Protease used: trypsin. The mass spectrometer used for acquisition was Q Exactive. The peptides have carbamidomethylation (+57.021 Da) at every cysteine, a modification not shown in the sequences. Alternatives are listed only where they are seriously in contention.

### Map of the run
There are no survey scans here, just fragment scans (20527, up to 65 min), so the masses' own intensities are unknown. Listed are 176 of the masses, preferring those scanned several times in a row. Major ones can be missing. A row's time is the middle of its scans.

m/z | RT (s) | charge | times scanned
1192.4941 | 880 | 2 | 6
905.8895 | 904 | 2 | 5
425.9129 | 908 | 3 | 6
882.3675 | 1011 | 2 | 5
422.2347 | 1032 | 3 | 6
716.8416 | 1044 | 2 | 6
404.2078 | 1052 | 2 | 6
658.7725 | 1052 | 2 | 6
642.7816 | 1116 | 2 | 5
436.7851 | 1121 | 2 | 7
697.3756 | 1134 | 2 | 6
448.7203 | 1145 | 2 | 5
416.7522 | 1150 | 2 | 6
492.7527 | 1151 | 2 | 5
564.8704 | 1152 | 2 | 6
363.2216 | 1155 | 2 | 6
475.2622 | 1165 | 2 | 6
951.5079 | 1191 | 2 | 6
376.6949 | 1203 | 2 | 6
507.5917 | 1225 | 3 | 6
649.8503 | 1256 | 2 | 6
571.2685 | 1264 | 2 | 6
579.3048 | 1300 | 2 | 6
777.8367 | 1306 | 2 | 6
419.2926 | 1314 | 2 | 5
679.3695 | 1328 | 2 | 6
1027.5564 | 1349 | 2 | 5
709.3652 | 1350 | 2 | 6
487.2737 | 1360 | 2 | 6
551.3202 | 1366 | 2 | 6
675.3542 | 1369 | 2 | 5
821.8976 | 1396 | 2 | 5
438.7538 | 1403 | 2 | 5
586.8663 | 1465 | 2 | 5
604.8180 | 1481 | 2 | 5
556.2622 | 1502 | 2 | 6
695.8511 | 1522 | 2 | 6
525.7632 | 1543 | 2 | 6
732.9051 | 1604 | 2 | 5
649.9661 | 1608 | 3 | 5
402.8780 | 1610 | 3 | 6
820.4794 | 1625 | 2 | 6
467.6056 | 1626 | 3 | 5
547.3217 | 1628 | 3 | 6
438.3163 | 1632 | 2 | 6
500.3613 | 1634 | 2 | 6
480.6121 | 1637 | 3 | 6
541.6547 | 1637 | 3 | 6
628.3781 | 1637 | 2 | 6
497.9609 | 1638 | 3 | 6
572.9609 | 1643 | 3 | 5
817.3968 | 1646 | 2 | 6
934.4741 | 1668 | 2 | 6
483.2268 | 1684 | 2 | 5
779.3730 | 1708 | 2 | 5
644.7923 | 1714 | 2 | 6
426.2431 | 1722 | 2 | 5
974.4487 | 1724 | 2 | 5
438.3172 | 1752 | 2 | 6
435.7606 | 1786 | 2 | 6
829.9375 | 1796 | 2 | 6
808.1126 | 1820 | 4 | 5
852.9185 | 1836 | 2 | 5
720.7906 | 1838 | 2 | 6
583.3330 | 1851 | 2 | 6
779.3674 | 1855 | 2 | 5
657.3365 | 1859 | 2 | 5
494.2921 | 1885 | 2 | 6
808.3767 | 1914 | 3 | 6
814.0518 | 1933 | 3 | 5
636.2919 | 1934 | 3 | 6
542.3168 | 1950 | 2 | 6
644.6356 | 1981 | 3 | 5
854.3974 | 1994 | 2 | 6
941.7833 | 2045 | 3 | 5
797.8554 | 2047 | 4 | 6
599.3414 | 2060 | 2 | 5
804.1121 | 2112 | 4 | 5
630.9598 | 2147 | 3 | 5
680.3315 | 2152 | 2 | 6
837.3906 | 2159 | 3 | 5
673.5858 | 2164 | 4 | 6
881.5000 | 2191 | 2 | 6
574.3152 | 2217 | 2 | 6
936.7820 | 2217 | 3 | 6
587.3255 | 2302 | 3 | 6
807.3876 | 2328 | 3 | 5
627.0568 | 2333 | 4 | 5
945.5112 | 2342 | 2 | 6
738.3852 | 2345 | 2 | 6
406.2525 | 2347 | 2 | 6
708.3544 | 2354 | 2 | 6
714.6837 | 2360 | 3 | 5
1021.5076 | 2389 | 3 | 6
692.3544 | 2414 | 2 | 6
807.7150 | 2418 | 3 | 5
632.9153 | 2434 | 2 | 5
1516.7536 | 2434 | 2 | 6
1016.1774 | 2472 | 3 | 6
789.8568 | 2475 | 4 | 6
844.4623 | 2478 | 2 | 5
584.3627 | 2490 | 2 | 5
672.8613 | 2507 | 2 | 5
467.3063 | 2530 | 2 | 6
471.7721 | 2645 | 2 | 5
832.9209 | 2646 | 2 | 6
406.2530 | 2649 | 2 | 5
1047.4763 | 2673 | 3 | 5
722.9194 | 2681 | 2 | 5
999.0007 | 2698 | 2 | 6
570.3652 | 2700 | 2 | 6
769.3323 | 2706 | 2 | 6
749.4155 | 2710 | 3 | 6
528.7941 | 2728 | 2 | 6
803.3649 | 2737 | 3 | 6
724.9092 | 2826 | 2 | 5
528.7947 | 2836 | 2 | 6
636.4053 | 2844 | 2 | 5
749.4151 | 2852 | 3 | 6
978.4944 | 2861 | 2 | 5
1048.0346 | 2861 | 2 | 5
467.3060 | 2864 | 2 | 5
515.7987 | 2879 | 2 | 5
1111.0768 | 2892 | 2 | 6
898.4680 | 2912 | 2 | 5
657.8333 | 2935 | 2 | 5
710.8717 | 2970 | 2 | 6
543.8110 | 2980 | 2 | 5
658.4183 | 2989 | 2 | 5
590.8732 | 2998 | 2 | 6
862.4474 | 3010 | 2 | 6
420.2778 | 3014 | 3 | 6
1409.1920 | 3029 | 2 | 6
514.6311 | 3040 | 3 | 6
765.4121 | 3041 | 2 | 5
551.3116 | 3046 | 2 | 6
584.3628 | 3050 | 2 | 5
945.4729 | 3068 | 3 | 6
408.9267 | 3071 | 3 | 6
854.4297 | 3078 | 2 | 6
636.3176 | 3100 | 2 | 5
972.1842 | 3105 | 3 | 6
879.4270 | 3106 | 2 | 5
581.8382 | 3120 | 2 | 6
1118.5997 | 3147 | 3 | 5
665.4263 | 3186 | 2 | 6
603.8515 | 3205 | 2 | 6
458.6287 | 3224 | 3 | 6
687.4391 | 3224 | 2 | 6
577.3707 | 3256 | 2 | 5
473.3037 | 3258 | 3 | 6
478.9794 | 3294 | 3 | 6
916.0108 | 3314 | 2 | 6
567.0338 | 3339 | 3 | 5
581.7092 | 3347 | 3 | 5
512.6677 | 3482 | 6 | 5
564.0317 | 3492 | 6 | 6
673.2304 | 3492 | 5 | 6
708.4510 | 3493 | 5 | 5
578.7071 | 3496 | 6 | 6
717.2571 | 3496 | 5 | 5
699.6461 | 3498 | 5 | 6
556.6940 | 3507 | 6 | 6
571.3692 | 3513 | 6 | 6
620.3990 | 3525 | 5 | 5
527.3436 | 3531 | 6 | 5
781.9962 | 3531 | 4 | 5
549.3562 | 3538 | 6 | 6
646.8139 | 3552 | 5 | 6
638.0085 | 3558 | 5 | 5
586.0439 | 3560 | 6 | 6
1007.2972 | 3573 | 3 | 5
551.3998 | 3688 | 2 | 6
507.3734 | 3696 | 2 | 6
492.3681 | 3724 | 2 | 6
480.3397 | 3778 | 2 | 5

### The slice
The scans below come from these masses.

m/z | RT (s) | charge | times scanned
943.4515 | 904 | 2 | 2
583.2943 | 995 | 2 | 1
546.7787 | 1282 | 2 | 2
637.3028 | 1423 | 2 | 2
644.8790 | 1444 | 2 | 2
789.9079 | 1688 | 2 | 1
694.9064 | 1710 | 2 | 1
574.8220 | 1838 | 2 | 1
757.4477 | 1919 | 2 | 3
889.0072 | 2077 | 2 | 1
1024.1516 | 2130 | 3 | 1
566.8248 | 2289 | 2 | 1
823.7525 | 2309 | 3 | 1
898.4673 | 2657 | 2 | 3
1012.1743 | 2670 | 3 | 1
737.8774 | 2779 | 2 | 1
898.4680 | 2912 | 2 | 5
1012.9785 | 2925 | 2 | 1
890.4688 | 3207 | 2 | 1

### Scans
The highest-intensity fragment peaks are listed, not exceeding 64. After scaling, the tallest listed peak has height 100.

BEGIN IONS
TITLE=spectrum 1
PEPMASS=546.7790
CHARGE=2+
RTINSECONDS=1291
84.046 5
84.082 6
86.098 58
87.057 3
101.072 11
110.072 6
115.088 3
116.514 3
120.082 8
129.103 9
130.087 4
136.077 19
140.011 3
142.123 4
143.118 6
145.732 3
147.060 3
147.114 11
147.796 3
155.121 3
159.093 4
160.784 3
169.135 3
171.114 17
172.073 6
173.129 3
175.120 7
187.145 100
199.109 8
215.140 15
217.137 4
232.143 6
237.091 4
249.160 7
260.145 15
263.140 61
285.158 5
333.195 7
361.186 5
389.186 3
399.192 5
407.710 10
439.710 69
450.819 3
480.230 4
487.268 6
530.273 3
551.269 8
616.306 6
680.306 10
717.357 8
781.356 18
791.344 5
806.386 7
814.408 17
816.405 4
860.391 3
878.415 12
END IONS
Assignments: 84.046 -> imm E-H2O, 84.082 -> imm K-NH3, 86.098 -> imm L/I, 129.103 -> y1-H2O+, 130.087 -> y1-NH3+, 147.114 -> y1+, 159.093 -> imm W, 171.114 -> internal-PT-CO, 187.145 -> a2+, 199.109 -> internal-PT, 215.140 -> b2+, 333.195 -> y2+, 399.192 -> internal-PTEA, 407.710 -> y7-CH4SO++, 439.710 -> y7++, 480.230 -> y3+, 487.268 -> y4-CH4SO+, 551.269 -> y4+, 680.306 -> y5+, 717.357 -> y6-CH4SO+, 781.356 -> y6+, 878.415 -> y7+
Best hit: TLPTEAM[Oxidation]WK, probability 99%

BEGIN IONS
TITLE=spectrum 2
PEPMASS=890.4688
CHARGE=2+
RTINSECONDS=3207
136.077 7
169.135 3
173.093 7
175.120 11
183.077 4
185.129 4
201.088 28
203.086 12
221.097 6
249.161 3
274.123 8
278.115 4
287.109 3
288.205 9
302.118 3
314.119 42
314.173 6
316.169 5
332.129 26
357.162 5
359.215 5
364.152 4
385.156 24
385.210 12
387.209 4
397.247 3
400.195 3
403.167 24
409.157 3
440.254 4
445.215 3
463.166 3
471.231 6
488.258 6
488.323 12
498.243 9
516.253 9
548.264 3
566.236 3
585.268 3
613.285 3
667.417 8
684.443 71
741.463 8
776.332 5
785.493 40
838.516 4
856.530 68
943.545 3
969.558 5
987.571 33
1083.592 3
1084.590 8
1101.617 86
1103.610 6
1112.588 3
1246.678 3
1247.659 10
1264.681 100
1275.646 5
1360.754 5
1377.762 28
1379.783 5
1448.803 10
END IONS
Assignments: 136.077 -> imm Y, 173.093 -> a2+, 175.120 -> y1+, 183.077 -> b2-H2O+, 185.129 -> internal-AL, 201.088 -> b2+, 203.086 -> internal-AM, 274.123 -> internal-AMA, 278.115 -> internal-YN, 288.205 -> y2+, 314.119 -> b3-H2O+, 316.169 -> internal-MAL, 332.129 -> b3+, 385.156 -> b4-H2O+, 385.210 -> internal-TPVS, 387.209 -> internal-AMAL, 397.247 -> internal-PVSI, 403.167 -> b4+, 409.157 -> internal-YNM, 488.258 -> a5+, 488.323 -> y4+, 498.243 -> b5-H2O+, 516.253 -> b5+, 667.417 -> y6-NH3+, 684.443 -> y6+, 776.332 -> b7-NH3+, 785.493 -> y7+, 838.516 -> y8-H2O+, 856.530 -> y8+, 969.558 -> y9-H2O+, 987.571 -> y9+, 1084.590 -> y10-NH3+, 1101.617 -> y10+, 1246.678 -> y11-H2O+, 1247.659 -> y11-NH3+, 1264.681 -> y11+, 1377.762 -> y12+, 1448.803 -> y13+
Best hit: EAMALYNMATPVSILR, probability 99%

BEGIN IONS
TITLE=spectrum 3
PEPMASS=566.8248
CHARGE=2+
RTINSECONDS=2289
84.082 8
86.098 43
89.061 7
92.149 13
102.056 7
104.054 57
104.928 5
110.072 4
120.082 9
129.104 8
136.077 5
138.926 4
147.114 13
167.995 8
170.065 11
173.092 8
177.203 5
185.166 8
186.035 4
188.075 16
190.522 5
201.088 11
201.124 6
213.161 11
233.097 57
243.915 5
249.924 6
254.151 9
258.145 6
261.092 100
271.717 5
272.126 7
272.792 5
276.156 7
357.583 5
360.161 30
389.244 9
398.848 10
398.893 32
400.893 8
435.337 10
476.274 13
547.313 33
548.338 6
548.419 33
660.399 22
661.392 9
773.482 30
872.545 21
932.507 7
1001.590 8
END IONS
Assignments: 84.082 -> imm K-NH3, 86.098 -> imm L/I, 102.056 -> imm E, 104.054 -> imm M, 129.104 -> y1-H2O+, 147.114 -> y1+, 185.166 -> internal-VL-CO, 201.124 -> internal-SL, 213.161 -> internal-VL, 233.097 -> a2+, 258.145 -> y2-H2O+, 261.092 -> b2+, 276.156 -> y2+, 360.161 -> b3+, 389.244 -> y3+, 476.274 -> y4+, 547.313 -> y5+, 660.399 -> y6+, 773.482 -> y7+, 872.545 -> y8+, 1001.590 -> y9+
Best hit: MEVLIASLEK, probability 99%

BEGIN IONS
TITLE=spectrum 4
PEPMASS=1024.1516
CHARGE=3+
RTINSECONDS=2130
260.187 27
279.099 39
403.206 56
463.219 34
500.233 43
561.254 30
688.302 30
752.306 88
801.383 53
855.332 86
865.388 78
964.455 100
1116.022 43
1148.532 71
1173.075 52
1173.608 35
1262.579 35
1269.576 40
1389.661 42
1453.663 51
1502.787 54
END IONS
Assignments: 403.206 -> y3+, 463.219 -> b4+, 688.302 -> y6-CH4SO+, 752.306 -> y6+, 801.383 -> y7-CH4SO+, 865.388 -> y7+, 964.455 -> y8+, 1389.661 -> y13-CH4SO+, 1453.663 -> y13+
Best hit: ALYDAELSQM[Oxidation]QTHISDTSVVLSM[Oxidation]DNNR, probability 55%

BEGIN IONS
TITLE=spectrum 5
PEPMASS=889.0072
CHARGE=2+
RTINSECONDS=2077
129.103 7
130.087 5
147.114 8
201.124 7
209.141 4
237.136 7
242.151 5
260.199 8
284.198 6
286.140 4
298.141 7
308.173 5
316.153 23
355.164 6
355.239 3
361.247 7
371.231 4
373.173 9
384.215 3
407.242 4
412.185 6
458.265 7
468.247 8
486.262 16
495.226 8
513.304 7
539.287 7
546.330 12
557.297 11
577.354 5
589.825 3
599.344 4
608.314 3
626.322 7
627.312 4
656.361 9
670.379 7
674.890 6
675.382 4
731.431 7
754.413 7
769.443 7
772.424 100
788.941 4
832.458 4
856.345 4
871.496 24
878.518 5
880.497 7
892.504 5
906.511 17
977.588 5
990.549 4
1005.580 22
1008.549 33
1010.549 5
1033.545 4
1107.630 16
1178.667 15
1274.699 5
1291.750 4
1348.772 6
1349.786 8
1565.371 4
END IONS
Assignments: 129.103 -> y1-H2O+, 130.087 -> y1-NH3+, 147.114 -> y1+, 201.124 -> b2+, 209.141 -> internal-VH-CO, 237.136 -> internal-VH, 242.151 -> internal-GLA, 260.199 -> y2+, 284.198 -> internal-LGL, 286.140 -> internal-DLG, 298.141 -> b3-H2O+, 308.173 -> internal-AVH, 316.153 -> b3+, 355.239 -> internal-LGLA, 361.247 -> y3+, 373.173 -> internal-SDLG, 407.242 -> internal-AVHV, 412.185 -> internal-PEGQ, 458.265 -> a5+, 468.247 -> b5-H2O+, 486.262 -> b5+, 546.330 -> y5+, 589.825 -> y11++, 599.344 -> b6+, 626.322 -> internal-PEGQTI, 670.379 -> b7+, 674.890 -> y13++, 675.382 -> y6+, 731.431 -> y14++, 754.413 -> y7-H2O+, 769.443 -> b8+, 772.424 -> y7+, 788.941 -> y15++, 832.458 -> y16++, 871.496 -> y8+, 878.518 -> a9+, 880.497 -> p-NH3++, 906.511 -> b9+, 977.588 -> a10+, 990.549 -> y9-H2O+, 1005.580 -> b10+, 1008.549 -> y9+, 1107.630 -> y10+, 1178.667 -> y11+, 1274.699 -> y12-NH3+, 1291.750 -> y12+, 1348.772 -> y13+, 1349.786 -> y13+ isotope
Best hit: ISDLGLAVHVPEGQTIK, probability 99%

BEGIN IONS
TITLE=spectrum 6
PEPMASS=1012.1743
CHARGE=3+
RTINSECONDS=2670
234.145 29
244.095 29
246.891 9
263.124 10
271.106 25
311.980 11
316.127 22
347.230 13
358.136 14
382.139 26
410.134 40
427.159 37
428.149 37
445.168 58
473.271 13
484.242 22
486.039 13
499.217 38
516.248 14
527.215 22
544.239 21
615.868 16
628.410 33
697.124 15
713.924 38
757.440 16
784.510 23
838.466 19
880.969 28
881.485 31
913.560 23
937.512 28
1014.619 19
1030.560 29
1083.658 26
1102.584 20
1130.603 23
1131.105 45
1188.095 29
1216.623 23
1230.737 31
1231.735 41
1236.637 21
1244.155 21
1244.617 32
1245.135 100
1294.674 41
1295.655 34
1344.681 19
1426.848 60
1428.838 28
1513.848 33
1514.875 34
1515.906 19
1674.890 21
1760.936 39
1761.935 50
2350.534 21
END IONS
Assignments: 234.145 -> y2+, 244.095 -> internal-NE, 316.127 -> b4+, 347.230 -> y3+, 358.136 -> internal-GGNE, 427.159 -> b5-H2O+, 428.149 -> b5-NH3+, 445.168 -> b5+, 615.868 -> y11++, 628.410 -> y6+, 713.924 -> y13++, 757.440 -> y14++, 784.510 -> y7+, 880.969 -> y16++, 913.560 -> y8+, 937.512 -> y17++, 1083.658 -> y10+, 1130.603 -> y22++, 1131.105 -> y22++ isotope, 1188.095 -> y23++, 1216.623 -> y24++, 1230.737 -> y11+, 1231.735 -> y11+ isotope, 1236.637 -> y25-NH3++, 1245.135 -> y25++, 1295.655 -> y26++, 1426.848 -> y13+, 1513.848 -> y14+, 1760.936 -> y16+, 1761.935 -> y16+ isotope
Best hit: SGGNETGGDGGSGQISCSPVFAVERPIALSK, probability 75%; or SGGNEASGDGGSGQISCSPVFAVERPIALSK, probability 15%

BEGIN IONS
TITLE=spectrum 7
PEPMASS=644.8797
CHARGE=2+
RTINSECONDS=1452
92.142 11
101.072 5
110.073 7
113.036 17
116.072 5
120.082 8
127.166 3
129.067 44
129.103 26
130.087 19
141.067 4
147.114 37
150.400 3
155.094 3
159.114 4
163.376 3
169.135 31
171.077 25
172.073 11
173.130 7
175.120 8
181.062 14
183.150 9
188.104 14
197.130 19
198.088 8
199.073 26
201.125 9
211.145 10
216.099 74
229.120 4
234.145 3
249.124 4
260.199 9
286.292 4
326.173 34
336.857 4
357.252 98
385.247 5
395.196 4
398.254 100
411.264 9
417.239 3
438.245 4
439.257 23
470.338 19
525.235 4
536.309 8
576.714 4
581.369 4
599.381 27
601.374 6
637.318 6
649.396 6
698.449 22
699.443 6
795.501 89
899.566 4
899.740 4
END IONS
Assignments: none
Best hit: no peptide assigned

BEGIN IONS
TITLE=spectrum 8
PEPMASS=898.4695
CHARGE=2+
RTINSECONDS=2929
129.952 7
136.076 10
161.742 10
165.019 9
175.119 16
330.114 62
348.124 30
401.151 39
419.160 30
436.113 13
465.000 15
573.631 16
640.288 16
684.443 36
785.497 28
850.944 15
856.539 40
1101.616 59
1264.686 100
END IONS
Compared with scan 2, this peptide measures about 16.00 Da heavier. Shared peaks include that scan's y1+, y6+, y7+, y8+, y10+ and y11+. Shifted by that mass: scan 2's b3+ to 348.124, b4+ to 419.160.
Assignments: 136.076 -> imm Y, 175.119 -> y1+, 330.114 -> b3-H2O+, 348.124 -> b3+, 401.151 -> b4-H2O+, 419.160 -> b4+, 684.443 -> y6+, 785.497 -> y7+, 856.539 -> y8+, 1101.616 -> y10+, 1264.686 -> y11+
Best hit: EAM[Oxidation]ALYNMATPVSILR, probability 99%

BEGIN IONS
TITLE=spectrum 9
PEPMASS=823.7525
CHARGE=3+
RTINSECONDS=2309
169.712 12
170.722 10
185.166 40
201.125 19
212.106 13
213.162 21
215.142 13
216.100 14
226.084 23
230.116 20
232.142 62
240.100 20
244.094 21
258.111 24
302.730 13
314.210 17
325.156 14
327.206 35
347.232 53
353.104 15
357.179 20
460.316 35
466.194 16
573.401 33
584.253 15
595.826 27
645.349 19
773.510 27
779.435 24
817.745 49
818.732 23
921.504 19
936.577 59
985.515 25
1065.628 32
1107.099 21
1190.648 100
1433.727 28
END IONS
Assignments: none
Best hit: no confident match

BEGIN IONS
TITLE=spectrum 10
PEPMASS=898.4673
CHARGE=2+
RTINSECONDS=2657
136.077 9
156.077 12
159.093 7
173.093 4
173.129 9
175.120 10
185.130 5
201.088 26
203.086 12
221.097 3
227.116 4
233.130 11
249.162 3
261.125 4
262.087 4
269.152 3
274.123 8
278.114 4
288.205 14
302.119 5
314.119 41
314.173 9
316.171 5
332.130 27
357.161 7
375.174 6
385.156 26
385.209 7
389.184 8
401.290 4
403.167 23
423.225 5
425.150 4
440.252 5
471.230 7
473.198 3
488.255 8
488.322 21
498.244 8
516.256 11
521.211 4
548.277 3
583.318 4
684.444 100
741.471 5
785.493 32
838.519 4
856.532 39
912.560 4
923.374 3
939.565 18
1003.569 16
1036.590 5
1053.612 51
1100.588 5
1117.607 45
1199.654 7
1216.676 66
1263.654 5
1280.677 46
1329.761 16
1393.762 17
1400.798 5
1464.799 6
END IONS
Same precursor as scan 8, but 5 min earlier. A modification may sit on another residue here, which would move the fragments between the two sites. Shared peaks include that scan's y1+, y6+, y7+ and y8+.
Assignments: 136.077 -> imm Y, 173.093 -> a2+, 175.120 -> y1+, 185.130 -> internal-AL, 201.088 -> b2+, 203.086 -> internal-AM, 262.087 -> internal-NM[Oxidation], 274.123 -> internal-AMA, 278.114 -> internal-YN, 288.205 -> y2+, 314.119 -> b3-H2O+, 316.171 -> internal-MAL, 332.130 -> b3+, 375.174 -> a4+, 385.156 -> b4-H2O+, 385.209 -> internal-TPVS, 401.290 -> y3+, 403.167 -> b4+, 425.150 -> internal-YNM[Oxidation], 488.255 -> a5+, 488.322 -> y4+, 498.244 -> b5-H2O+, 516.256 -> b5+, 684.444 -> y6+, 785.493 -> y7+, 838.519 -> y8-H2O+, 856.532 -> y8+, 923.374 -> b8-NH3+, 939.565 -> y9-CH4SO+, 1003.569 -> y9+, 1053.612 -> y10-CH4SO+, 1100.588 -> y10-NH3+, 1117.607 -> y10+, 1216.676 -> y11-CH4SO+, 1263.654 -> y11-NH3+, 1280.677 -> y11+, 1329.761 -> y12-CH4SO+, 1393.762 -> y12+, 1400.798 -> y13-CH4SO+, 1464.799 -> y13+
Best hit: EAMALYNM[Oxidation]ATPVSILR, probability 99%

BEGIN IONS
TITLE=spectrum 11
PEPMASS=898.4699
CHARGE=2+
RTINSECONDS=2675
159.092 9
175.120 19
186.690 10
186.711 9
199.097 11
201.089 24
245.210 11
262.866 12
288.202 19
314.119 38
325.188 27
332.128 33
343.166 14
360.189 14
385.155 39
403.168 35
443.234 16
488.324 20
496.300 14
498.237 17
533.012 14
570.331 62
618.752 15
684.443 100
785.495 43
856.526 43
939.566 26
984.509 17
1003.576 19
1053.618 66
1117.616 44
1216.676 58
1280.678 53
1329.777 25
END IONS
Same precursor as scan 8, but 4 min earlier. A modification may sit on another residue here, which would move the fragments between the two sites. The peaks in common include scan 8's y1+, y6+, y7+ and y8+.
Assignments: 175.120 -> y1+, 201.089 -> b2+, 288.202 -> y2+, 314.119 -> b3-H2O+, 332.128 -> b3+, 385.155 -> b4-H2O+, 403.168 -> b4+, 488.324 -> y4+, 498.237 -> b5-H2O+, 684.443 -> y6+, 785.495 -> y7+, 856.526 -> y8+, 939.566 -> y9-CH4SO+, 1003.576 -> y9+, 1053.618 -> y10-CH4SO+, 1117.616 -> y10+, 1216.676 -> y11-CH4SO+, 1280.678 -> y11+
Best hit: EAMALYNM[Oxidation]ATPVSILR, probability 99%

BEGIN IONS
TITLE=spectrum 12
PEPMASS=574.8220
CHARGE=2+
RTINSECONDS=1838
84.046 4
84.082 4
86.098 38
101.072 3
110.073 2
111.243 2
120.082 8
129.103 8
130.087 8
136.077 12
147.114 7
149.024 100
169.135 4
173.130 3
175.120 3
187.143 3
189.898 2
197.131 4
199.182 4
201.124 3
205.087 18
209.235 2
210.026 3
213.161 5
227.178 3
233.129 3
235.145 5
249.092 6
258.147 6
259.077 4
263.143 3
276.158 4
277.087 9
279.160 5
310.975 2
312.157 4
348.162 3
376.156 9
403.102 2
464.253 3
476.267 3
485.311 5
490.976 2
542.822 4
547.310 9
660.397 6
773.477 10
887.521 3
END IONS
Against scan 3, this peptide measures about 15.99 Da heavier. The peaks in common include that scan's y1+, y2+, y5+, y6+ and y7+. Moved by the same mass: that scan's b2+ to 277.087, b3+ to 376.156.
Assignments: 84.046 -> imm E-H2O, 84.082 -> imm K-NH3, 86.098 -> imm L/I, 129.103 -> y1-H2O+, 130.087 -> y1-NH3+, 147.114 -> y1+, 249.092 -> a2+, 258.147 -> y2-H2O+, 259.077 -> b2-H2O+, 276.158 -> y2+, 277.087 -> b2+, 312.157 -> b3-CH4SO+, 348.162 -> a3+, 376.156 -> b3+, 542.822 -> p-CH4SO++, 547.310 -> y5+, 660.397 -> y6+, 773.477 -> y7+
Best hit: M[Oxidation]EVLIASLEK, probability 99%

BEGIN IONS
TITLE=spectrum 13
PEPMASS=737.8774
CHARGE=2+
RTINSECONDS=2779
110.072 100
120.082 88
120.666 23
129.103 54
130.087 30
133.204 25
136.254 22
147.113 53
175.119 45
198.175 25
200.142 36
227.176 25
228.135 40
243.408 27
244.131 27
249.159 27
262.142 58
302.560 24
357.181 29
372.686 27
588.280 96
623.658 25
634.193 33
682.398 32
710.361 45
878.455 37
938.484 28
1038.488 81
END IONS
Assignments: 110.072 -> imm H, 120.082 -> imm F, 129.103 -> y1-H2O+, 130.087 -> y1-NH3+, 147.113 -> y1+, 227.176 -> internal-LL, 244.131 -> y2-H2O+, 262.142 -> y2+, 588.280 -> y9++, 710.361 -> b6+, 878.455 -> y7+, 938.484 -> b8+, 1038.488 -> y8+
Best hit: VSLHCLLDQFDK, probability 99%

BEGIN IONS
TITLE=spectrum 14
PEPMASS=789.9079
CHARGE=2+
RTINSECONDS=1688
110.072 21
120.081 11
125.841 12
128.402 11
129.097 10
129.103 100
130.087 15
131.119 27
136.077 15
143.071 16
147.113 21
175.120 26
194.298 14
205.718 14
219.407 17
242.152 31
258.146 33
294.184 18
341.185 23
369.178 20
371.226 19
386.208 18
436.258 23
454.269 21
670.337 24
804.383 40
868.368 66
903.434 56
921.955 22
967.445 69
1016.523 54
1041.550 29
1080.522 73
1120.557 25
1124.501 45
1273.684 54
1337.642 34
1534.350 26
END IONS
Assignments: 175.120 -> y1+, 242.152 -> b2+, 258.146 -> internal-SGI, 369.178 -> b4-NH3+, 386.208 -> b4+, 868.368 -> y7+, 903.434 -> y8-CH4SO+, 967.445 -> y8+, 1016.523 -> y9-CH4SO+, 1080.522 -> y9+
Best hit: LQSGILVCTDVM[Oxidation]AR, probability 90%

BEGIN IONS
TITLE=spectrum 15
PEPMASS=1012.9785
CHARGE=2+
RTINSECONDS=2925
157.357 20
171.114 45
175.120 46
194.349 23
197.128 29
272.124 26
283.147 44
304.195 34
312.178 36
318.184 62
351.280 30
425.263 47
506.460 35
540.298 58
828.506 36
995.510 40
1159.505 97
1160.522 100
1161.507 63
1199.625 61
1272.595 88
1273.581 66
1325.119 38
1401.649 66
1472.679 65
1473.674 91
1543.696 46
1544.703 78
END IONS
Assignments: 171.114 -> b2+, 175.120 -> y1+, 272.124 -> internal-AAE, 312.178 -> y2+, 318.184 -> b3+, 425.263 -> y3+, 540.298 -> y4+, 1159.505 -> y9+, 1272.595 -> y10+, 1401.649 -> y11+, 1472.679 -> y12+, 1473.674 -> y12+ isotope, 1543.696 -> y13+, 1544.703 -> y13+ isotope
Best hit: AVFYAAEICCGLEDLHR with an M+1 precursor, probability 99%

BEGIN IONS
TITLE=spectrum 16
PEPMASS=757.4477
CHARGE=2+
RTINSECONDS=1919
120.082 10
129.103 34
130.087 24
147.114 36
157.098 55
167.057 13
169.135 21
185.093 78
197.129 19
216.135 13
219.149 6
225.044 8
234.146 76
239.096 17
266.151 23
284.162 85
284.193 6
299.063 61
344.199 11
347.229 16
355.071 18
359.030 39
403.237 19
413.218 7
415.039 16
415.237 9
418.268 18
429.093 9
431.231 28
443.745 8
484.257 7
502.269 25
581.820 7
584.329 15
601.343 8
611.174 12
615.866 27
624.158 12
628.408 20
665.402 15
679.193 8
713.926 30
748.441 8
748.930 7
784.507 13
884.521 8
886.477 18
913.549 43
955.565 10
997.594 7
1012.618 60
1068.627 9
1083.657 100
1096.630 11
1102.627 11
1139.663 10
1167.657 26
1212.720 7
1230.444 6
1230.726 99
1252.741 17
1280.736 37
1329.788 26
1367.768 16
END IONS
Assignments: 120.082 -> imm F, 129.103 -> y1-H2O+, 130.087 -> y1-NH3+, 147.114 -> y1+, 157.098 -> a2+, 169.135 -> internal-PV-CO, 185.093 -> b2+, 197.129 -> internal-PV, 216.135 -> y2-H2O+, 234.146 -> y2+, 266.151 -> b3-H2O+, 284.162 -> b3+, 344.199 -> internal-PVF, 347.229 -> y3+, 403.237 -> a4+, 413.218 -> b4-H2O+, 415.237 -> internal-PVFA, 418.268 -> y4+, 431.231 -> b4+, 443.745 -> b8++, 484.257 -> b5-H2O+, 502.269 -> b5+, 584.329 -> b11++, 601.343 -> b6+, 615.866 -> y11++, 628.408 -> y6+, 665.402 -> y12++, 713.926 -> y13++, 748.441 -> p-H2O++, 748.930 -> p-NH3++, 784.507 -> y7+, 886.477 -> b8+, 913.549 -> y8+, 1012.618 -> y9+, 1068.627 -> a10+, 1083.657 -> y10+, 1096.630 -> b10+, 1139.663 -> a11+, 1167.657 -> b11+, 1212.720 -> y11-H2O+, 1230.726 -> y11+, 1252.741 -> a12+, 1280.736 -> b12+, 1329.788 -> y12+, 1367.768 -> b13+
Best hit: SPVFAVERPIALSK, probability 50%; or SPVFAVERPIAISK, probability 50%

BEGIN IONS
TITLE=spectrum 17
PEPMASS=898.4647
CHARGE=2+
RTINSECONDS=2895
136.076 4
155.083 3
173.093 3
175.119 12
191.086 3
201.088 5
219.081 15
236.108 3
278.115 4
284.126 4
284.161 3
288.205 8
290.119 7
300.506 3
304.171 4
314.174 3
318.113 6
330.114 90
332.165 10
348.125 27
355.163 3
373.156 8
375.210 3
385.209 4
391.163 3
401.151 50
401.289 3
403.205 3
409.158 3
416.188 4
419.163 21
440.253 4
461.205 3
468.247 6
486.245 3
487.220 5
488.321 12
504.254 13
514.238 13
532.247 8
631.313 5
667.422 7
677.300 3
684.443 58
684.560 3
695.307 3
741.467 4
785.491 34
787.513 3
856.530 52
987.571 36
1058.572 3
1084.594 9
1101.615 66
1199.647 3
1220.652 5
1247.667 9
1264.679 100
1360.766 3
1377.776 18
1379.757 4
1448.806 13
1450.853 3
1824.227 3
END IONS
Same precursor as scan 10, but 4 min later. A modification may sit on another residue here, which would move the fragments between the two sites. The peaks in common include scan 10's b2+, y1+, y2+, y3+, y4+, y6+, y7+ and y8+.
Assignments: 136.076 -> imm Y, 173.093 -> a2+, 175.119 -> y1+, 191.086 -> internal-AM[Oxidation]-CO, 201.088 -> b2+, 219.081 -> internal-AM[Oxidation], 278.115 -> internal-YN, 284.126 -> b3-CH4SO+, 284.161 -> internal-PVS, 288.205 -> y2+, 290.119 -> internal-AM[Oxidation]A, 330.114 -> b3-H2O+, 332.165 -> internal-M[Oxidation]AL, 348.125 -> b3+, 355.163 -> b4-CH4SO+, 385.209 -> internal-TPVS, 401.151 -> b4-H2O+, 401.289 -> y3+, 403.205 -> internal-AM[Oxidation]AL, 409.158 -> internal-YNM, 419.163 -> b4+, 468.247 -> b5-CH4SO+, 488.321 -> y4+, 504.254 -> a5+, 514.238 -> b5-H2O+, 532.247 -> b5+, 631.313 -> b6-CH4SO+, 667.422 -> y6-NH3+, 677.300 -> b6-H2O+, 684.443 -> y6+, 695.307 -> b6+, 785.491 -> y7+, 856.530 -> y8+, 987.571 -> y9+, 1084.594 -> y10-NH3+, 1101.615 -> y10+, 1264.679 -> y11+, 1377.776 -> y12+, 1448.806 -> y13+
Best hit: EAM[Oxidation]ALYNMATPVSILR, probability 99%

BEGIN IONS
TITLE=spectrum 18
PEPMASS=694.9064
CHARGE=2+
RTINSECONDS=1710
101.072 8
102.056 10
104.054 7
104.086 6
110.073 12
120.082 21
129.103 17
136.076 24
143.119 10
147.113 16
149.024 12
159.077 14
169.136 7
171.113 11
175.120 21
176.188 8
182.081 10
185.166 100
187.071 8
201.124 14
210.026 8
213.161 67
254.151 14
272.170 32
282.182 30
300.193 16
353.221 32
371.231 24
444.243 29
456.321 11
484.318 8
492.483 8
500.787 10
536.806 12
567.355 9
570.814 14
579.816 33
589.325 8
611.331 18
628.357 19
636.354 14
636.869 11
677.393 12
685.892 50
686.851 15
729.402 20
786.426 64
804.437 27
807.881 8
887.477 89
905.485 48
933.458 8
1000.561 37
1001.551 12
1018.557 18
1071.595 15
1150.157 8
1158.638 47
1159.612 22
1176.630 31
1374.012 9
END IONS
Assignments: 102.056 -> imm E, 120.082 -> imm F, 159.077 -> internal-SA, 175.120 -> y1+, 185.166 -> a2+, 201.124 -> internal-LS, 213.161 -> b2+, 272.170 -> y2+, 282.182 -> b3-H2O+, 300.193 -> b3+, 353.221 -> b4-H2O+, 371.231 -> b4+, 444.243 -> y8-H2O++, 456.321 -> a5+, 484.318 -> b5+, 500.787 -> y9-H2O++, 567.355 -> b6-H2O+, 579.816 -> y11-H2O++, 636.354 -> y12-H2O++, 685.892 -> p-H2O++, 729.402 -> y6-H2O+, 786.426 -> y7-H2O+, 804.437 -> y7+, 887.477 -> y8-H2O+, 905.485 -> y8+, 1000.561 -> y9-H2O+, 1001.551 -> y9-NH3+, 1018.557 -> y9+, 1071.595 -> y10-H2O+, 1158.638 -> y11-H2O+, 1159.612 -> y11-NH3+, 1176.630 -> y11+
Best hit: VLSALTGAEFKPR, probability 99%

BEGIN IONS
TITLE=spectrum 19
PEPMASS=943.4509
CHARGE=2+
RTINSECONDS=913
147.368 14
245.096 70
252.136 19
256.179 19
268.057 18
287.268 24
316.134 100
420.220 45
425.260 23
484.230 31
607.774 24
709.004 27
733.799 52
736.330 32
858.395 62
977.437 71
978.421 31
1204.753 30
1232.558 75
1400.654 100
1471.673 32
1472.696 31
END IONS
Assignments: 245.096 -> internal-PM[Oxidation], 316.134 -> internal-PM[Oxidation]A, 420.220 -> y4+, 484.230 -> internal-PM[Oxidation]APA, 607.774 -> y13-H2O++, 736.330 -> y7+, 858.395 -> y18++, 977.437 -> y10+, 1232.558 -> y13+, 1400.654 -> y15+, 1471.673 -> y16+
Best hit: AVPM[Oxidation]APAPASPGSSNDSSAR, probability 90%

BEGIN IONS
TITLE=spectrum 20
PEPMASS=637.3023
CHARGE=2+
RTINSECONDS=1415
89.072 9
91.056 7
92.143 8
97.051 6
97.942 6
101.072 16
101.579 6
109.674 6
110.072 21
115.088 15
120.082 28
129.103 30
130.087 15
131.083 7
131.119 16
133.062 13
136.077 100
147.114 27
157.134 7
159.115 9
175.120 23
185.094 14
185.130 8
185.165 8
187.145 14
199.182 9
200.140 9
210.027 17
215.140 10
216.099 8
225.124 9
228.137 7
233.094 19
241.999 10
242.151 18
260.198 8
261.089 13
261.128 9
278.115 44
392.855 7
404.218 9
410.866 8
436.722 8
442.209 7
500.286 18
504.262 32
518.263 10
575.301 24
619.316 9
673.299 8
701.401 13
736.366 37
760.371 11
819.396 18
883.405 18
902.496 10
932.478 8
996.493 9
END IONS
Assignments: 120.082 -> imm F, 129.103 -> y1-H2O+, 130.087 -> y1-NH3+, 136.077 -> imm Y, 147.114 -> y1+, 261.089 -> b2-NH3+, 278.115 -> b2+, 404.218 -> y4+, 442.209 -> y8++, 518.263 -> y5+, 736.366 -> y7+, 883.405 -> y8+, 996.493 -> y9+
Best hit: YNIM[Oxidation]AFNAADK, probability 99%

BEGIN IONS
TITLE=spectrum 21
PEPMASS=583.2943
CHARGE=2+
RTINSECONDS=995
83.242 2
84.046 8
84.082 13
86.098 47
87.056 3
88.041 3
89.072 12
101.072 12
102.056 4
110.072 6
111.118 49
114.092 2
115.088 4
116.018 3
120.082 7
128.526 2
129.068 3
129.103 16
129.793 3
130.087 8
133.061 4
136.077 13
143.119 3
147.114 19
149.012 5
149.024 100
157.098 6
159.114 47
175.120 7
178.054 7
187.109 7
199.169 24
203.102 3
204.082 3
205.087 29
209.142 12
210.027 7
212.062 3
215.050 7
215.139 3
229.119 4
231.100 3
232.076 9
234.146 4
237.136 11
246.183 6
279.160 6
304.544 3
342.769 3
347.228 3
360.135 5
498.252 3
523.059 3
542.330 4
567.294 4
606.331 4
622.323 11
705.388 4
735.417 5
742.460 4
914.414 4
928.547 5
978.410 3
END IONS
Assignments: 84.046 -> imm Q-NH3, 84.082 -> imm K-NH3, 86.098 -> imm L/I, 101.072 -> imm Q, 129.103 -> y1-H2O+, 130.087 -> y1-NH3+, 147.114 -> y1+, 204.082 -> a2+, 232.076 -> b2+, 234.146 -> y2+, 347.228 -> y3+, 360.135 -> b3+, 622.323 -> y6+, 735.417 -> y7+, 914.414 -> b9-H2O+
Best hit: ACQALGAM[Oxidation]LSK, probability 99%

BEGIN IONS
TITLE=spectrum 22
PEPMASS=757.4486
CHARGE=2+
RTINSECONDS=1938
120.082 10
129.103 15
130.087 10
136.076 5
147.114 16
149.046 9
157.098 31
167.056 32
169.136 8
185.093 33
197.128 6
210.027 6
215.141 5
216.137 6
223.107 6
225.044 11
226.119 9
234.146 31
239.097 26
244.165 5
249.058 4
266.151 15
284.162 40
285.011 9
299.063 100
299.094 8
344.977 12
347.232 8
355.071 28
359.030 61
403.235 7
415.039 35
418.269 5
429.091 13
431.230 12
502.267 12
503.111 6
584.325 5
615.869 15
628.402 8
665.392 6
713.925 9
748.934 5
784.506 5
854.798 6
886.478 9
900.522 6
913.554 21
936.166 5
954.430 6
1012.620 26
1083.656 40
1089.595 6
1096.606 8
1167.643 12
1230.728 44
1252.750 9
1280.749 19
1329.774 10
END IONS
Assignments: 120.082 -> imm F, 129.103 -> y1-H2O+, 130.087 -> y1-NH3+, 147.114 -> y1+, 157.098 -> a2+, 169.136 -> internal-PV-CO, 185.093 -> b2+, 197.128 -> internal-PV, 216.137 -> y2-H2O+, 234.146 -> y2+, 266.151 -> b3-H2O+, 284.162 -> b3+, 347.232 -> y3+, 403.235 -> a4+, 418.269 -> y4+, 431.230 -> b4+, 502.267 -> b5+, 584.325 -> b11++, 615.869 -> y11++, 628.402 -> y6+, 665.392 -> y12++, 713.925 -> y13++, 748.934 -> p-NH3++, 784.506 -> y7+, 886.478 -> b8+, 913.554 -> y8+, 1012.620 -> y9+, 1083.656 -> y10+, 1096.606 -> b10+, 1167.643 -> b11+, 1230.728 -> y11+, 1252.750 -> a12+, 1280.749 -> b12+, 1329.774 -> y12+
Best hit: SPVFAVERPIALSK, probability 50%; or SPVFAVERPIAISK, probability 50%

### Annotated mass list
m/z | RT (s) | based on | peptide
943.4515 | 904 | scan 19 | AVPM[Oxidation]APAPASPGSSNDSSAR
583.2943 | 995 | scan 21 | ACQALGAM[Oxidation]LSK
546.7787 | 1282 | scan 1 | TLPTEAM[Oxidation]WK
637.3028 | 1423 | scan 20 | YNIM[Oxidation]AFNAADK
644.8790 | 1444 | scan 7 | unlabelled
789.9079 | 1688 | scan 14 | LQSGILVCTDVM[Oxidation]AR
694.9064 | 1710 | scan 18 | VLSALTGAEFKPR
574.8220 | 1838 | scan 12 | M[Oxidation]EVLIASLEK
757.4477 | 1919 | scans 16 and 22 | SPVFAVERPIALSK (I or L uncertain)
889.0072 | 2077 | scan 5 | ISDLGLAVHVPEGQTIK
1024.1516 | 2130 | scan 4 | ALYDAELSQM[Oxidation]QTHISDTSVVLSM[Oxidation]DNNR (uncertain)
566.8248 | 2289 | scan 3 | MEVLIASLEK
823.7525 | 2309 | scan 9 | unlabelled
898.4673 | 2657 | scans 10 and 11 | EAMALYNM[Oxidation]ATPVSILR
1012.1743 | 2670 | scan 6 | SGGNETGGDGGSGQISCSPVFAVERPIALSK (uncertain)
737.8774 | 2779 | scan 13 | VSLHCLLDQFDK
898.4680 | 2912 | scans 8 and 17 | EAM[Oxidation]ALYNMATPVSILR
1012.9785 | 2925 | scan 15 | AVFYAAEICCGLEDLHR with an M+1 precursor
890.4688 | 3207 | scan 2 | EAMALYNMATPVSILR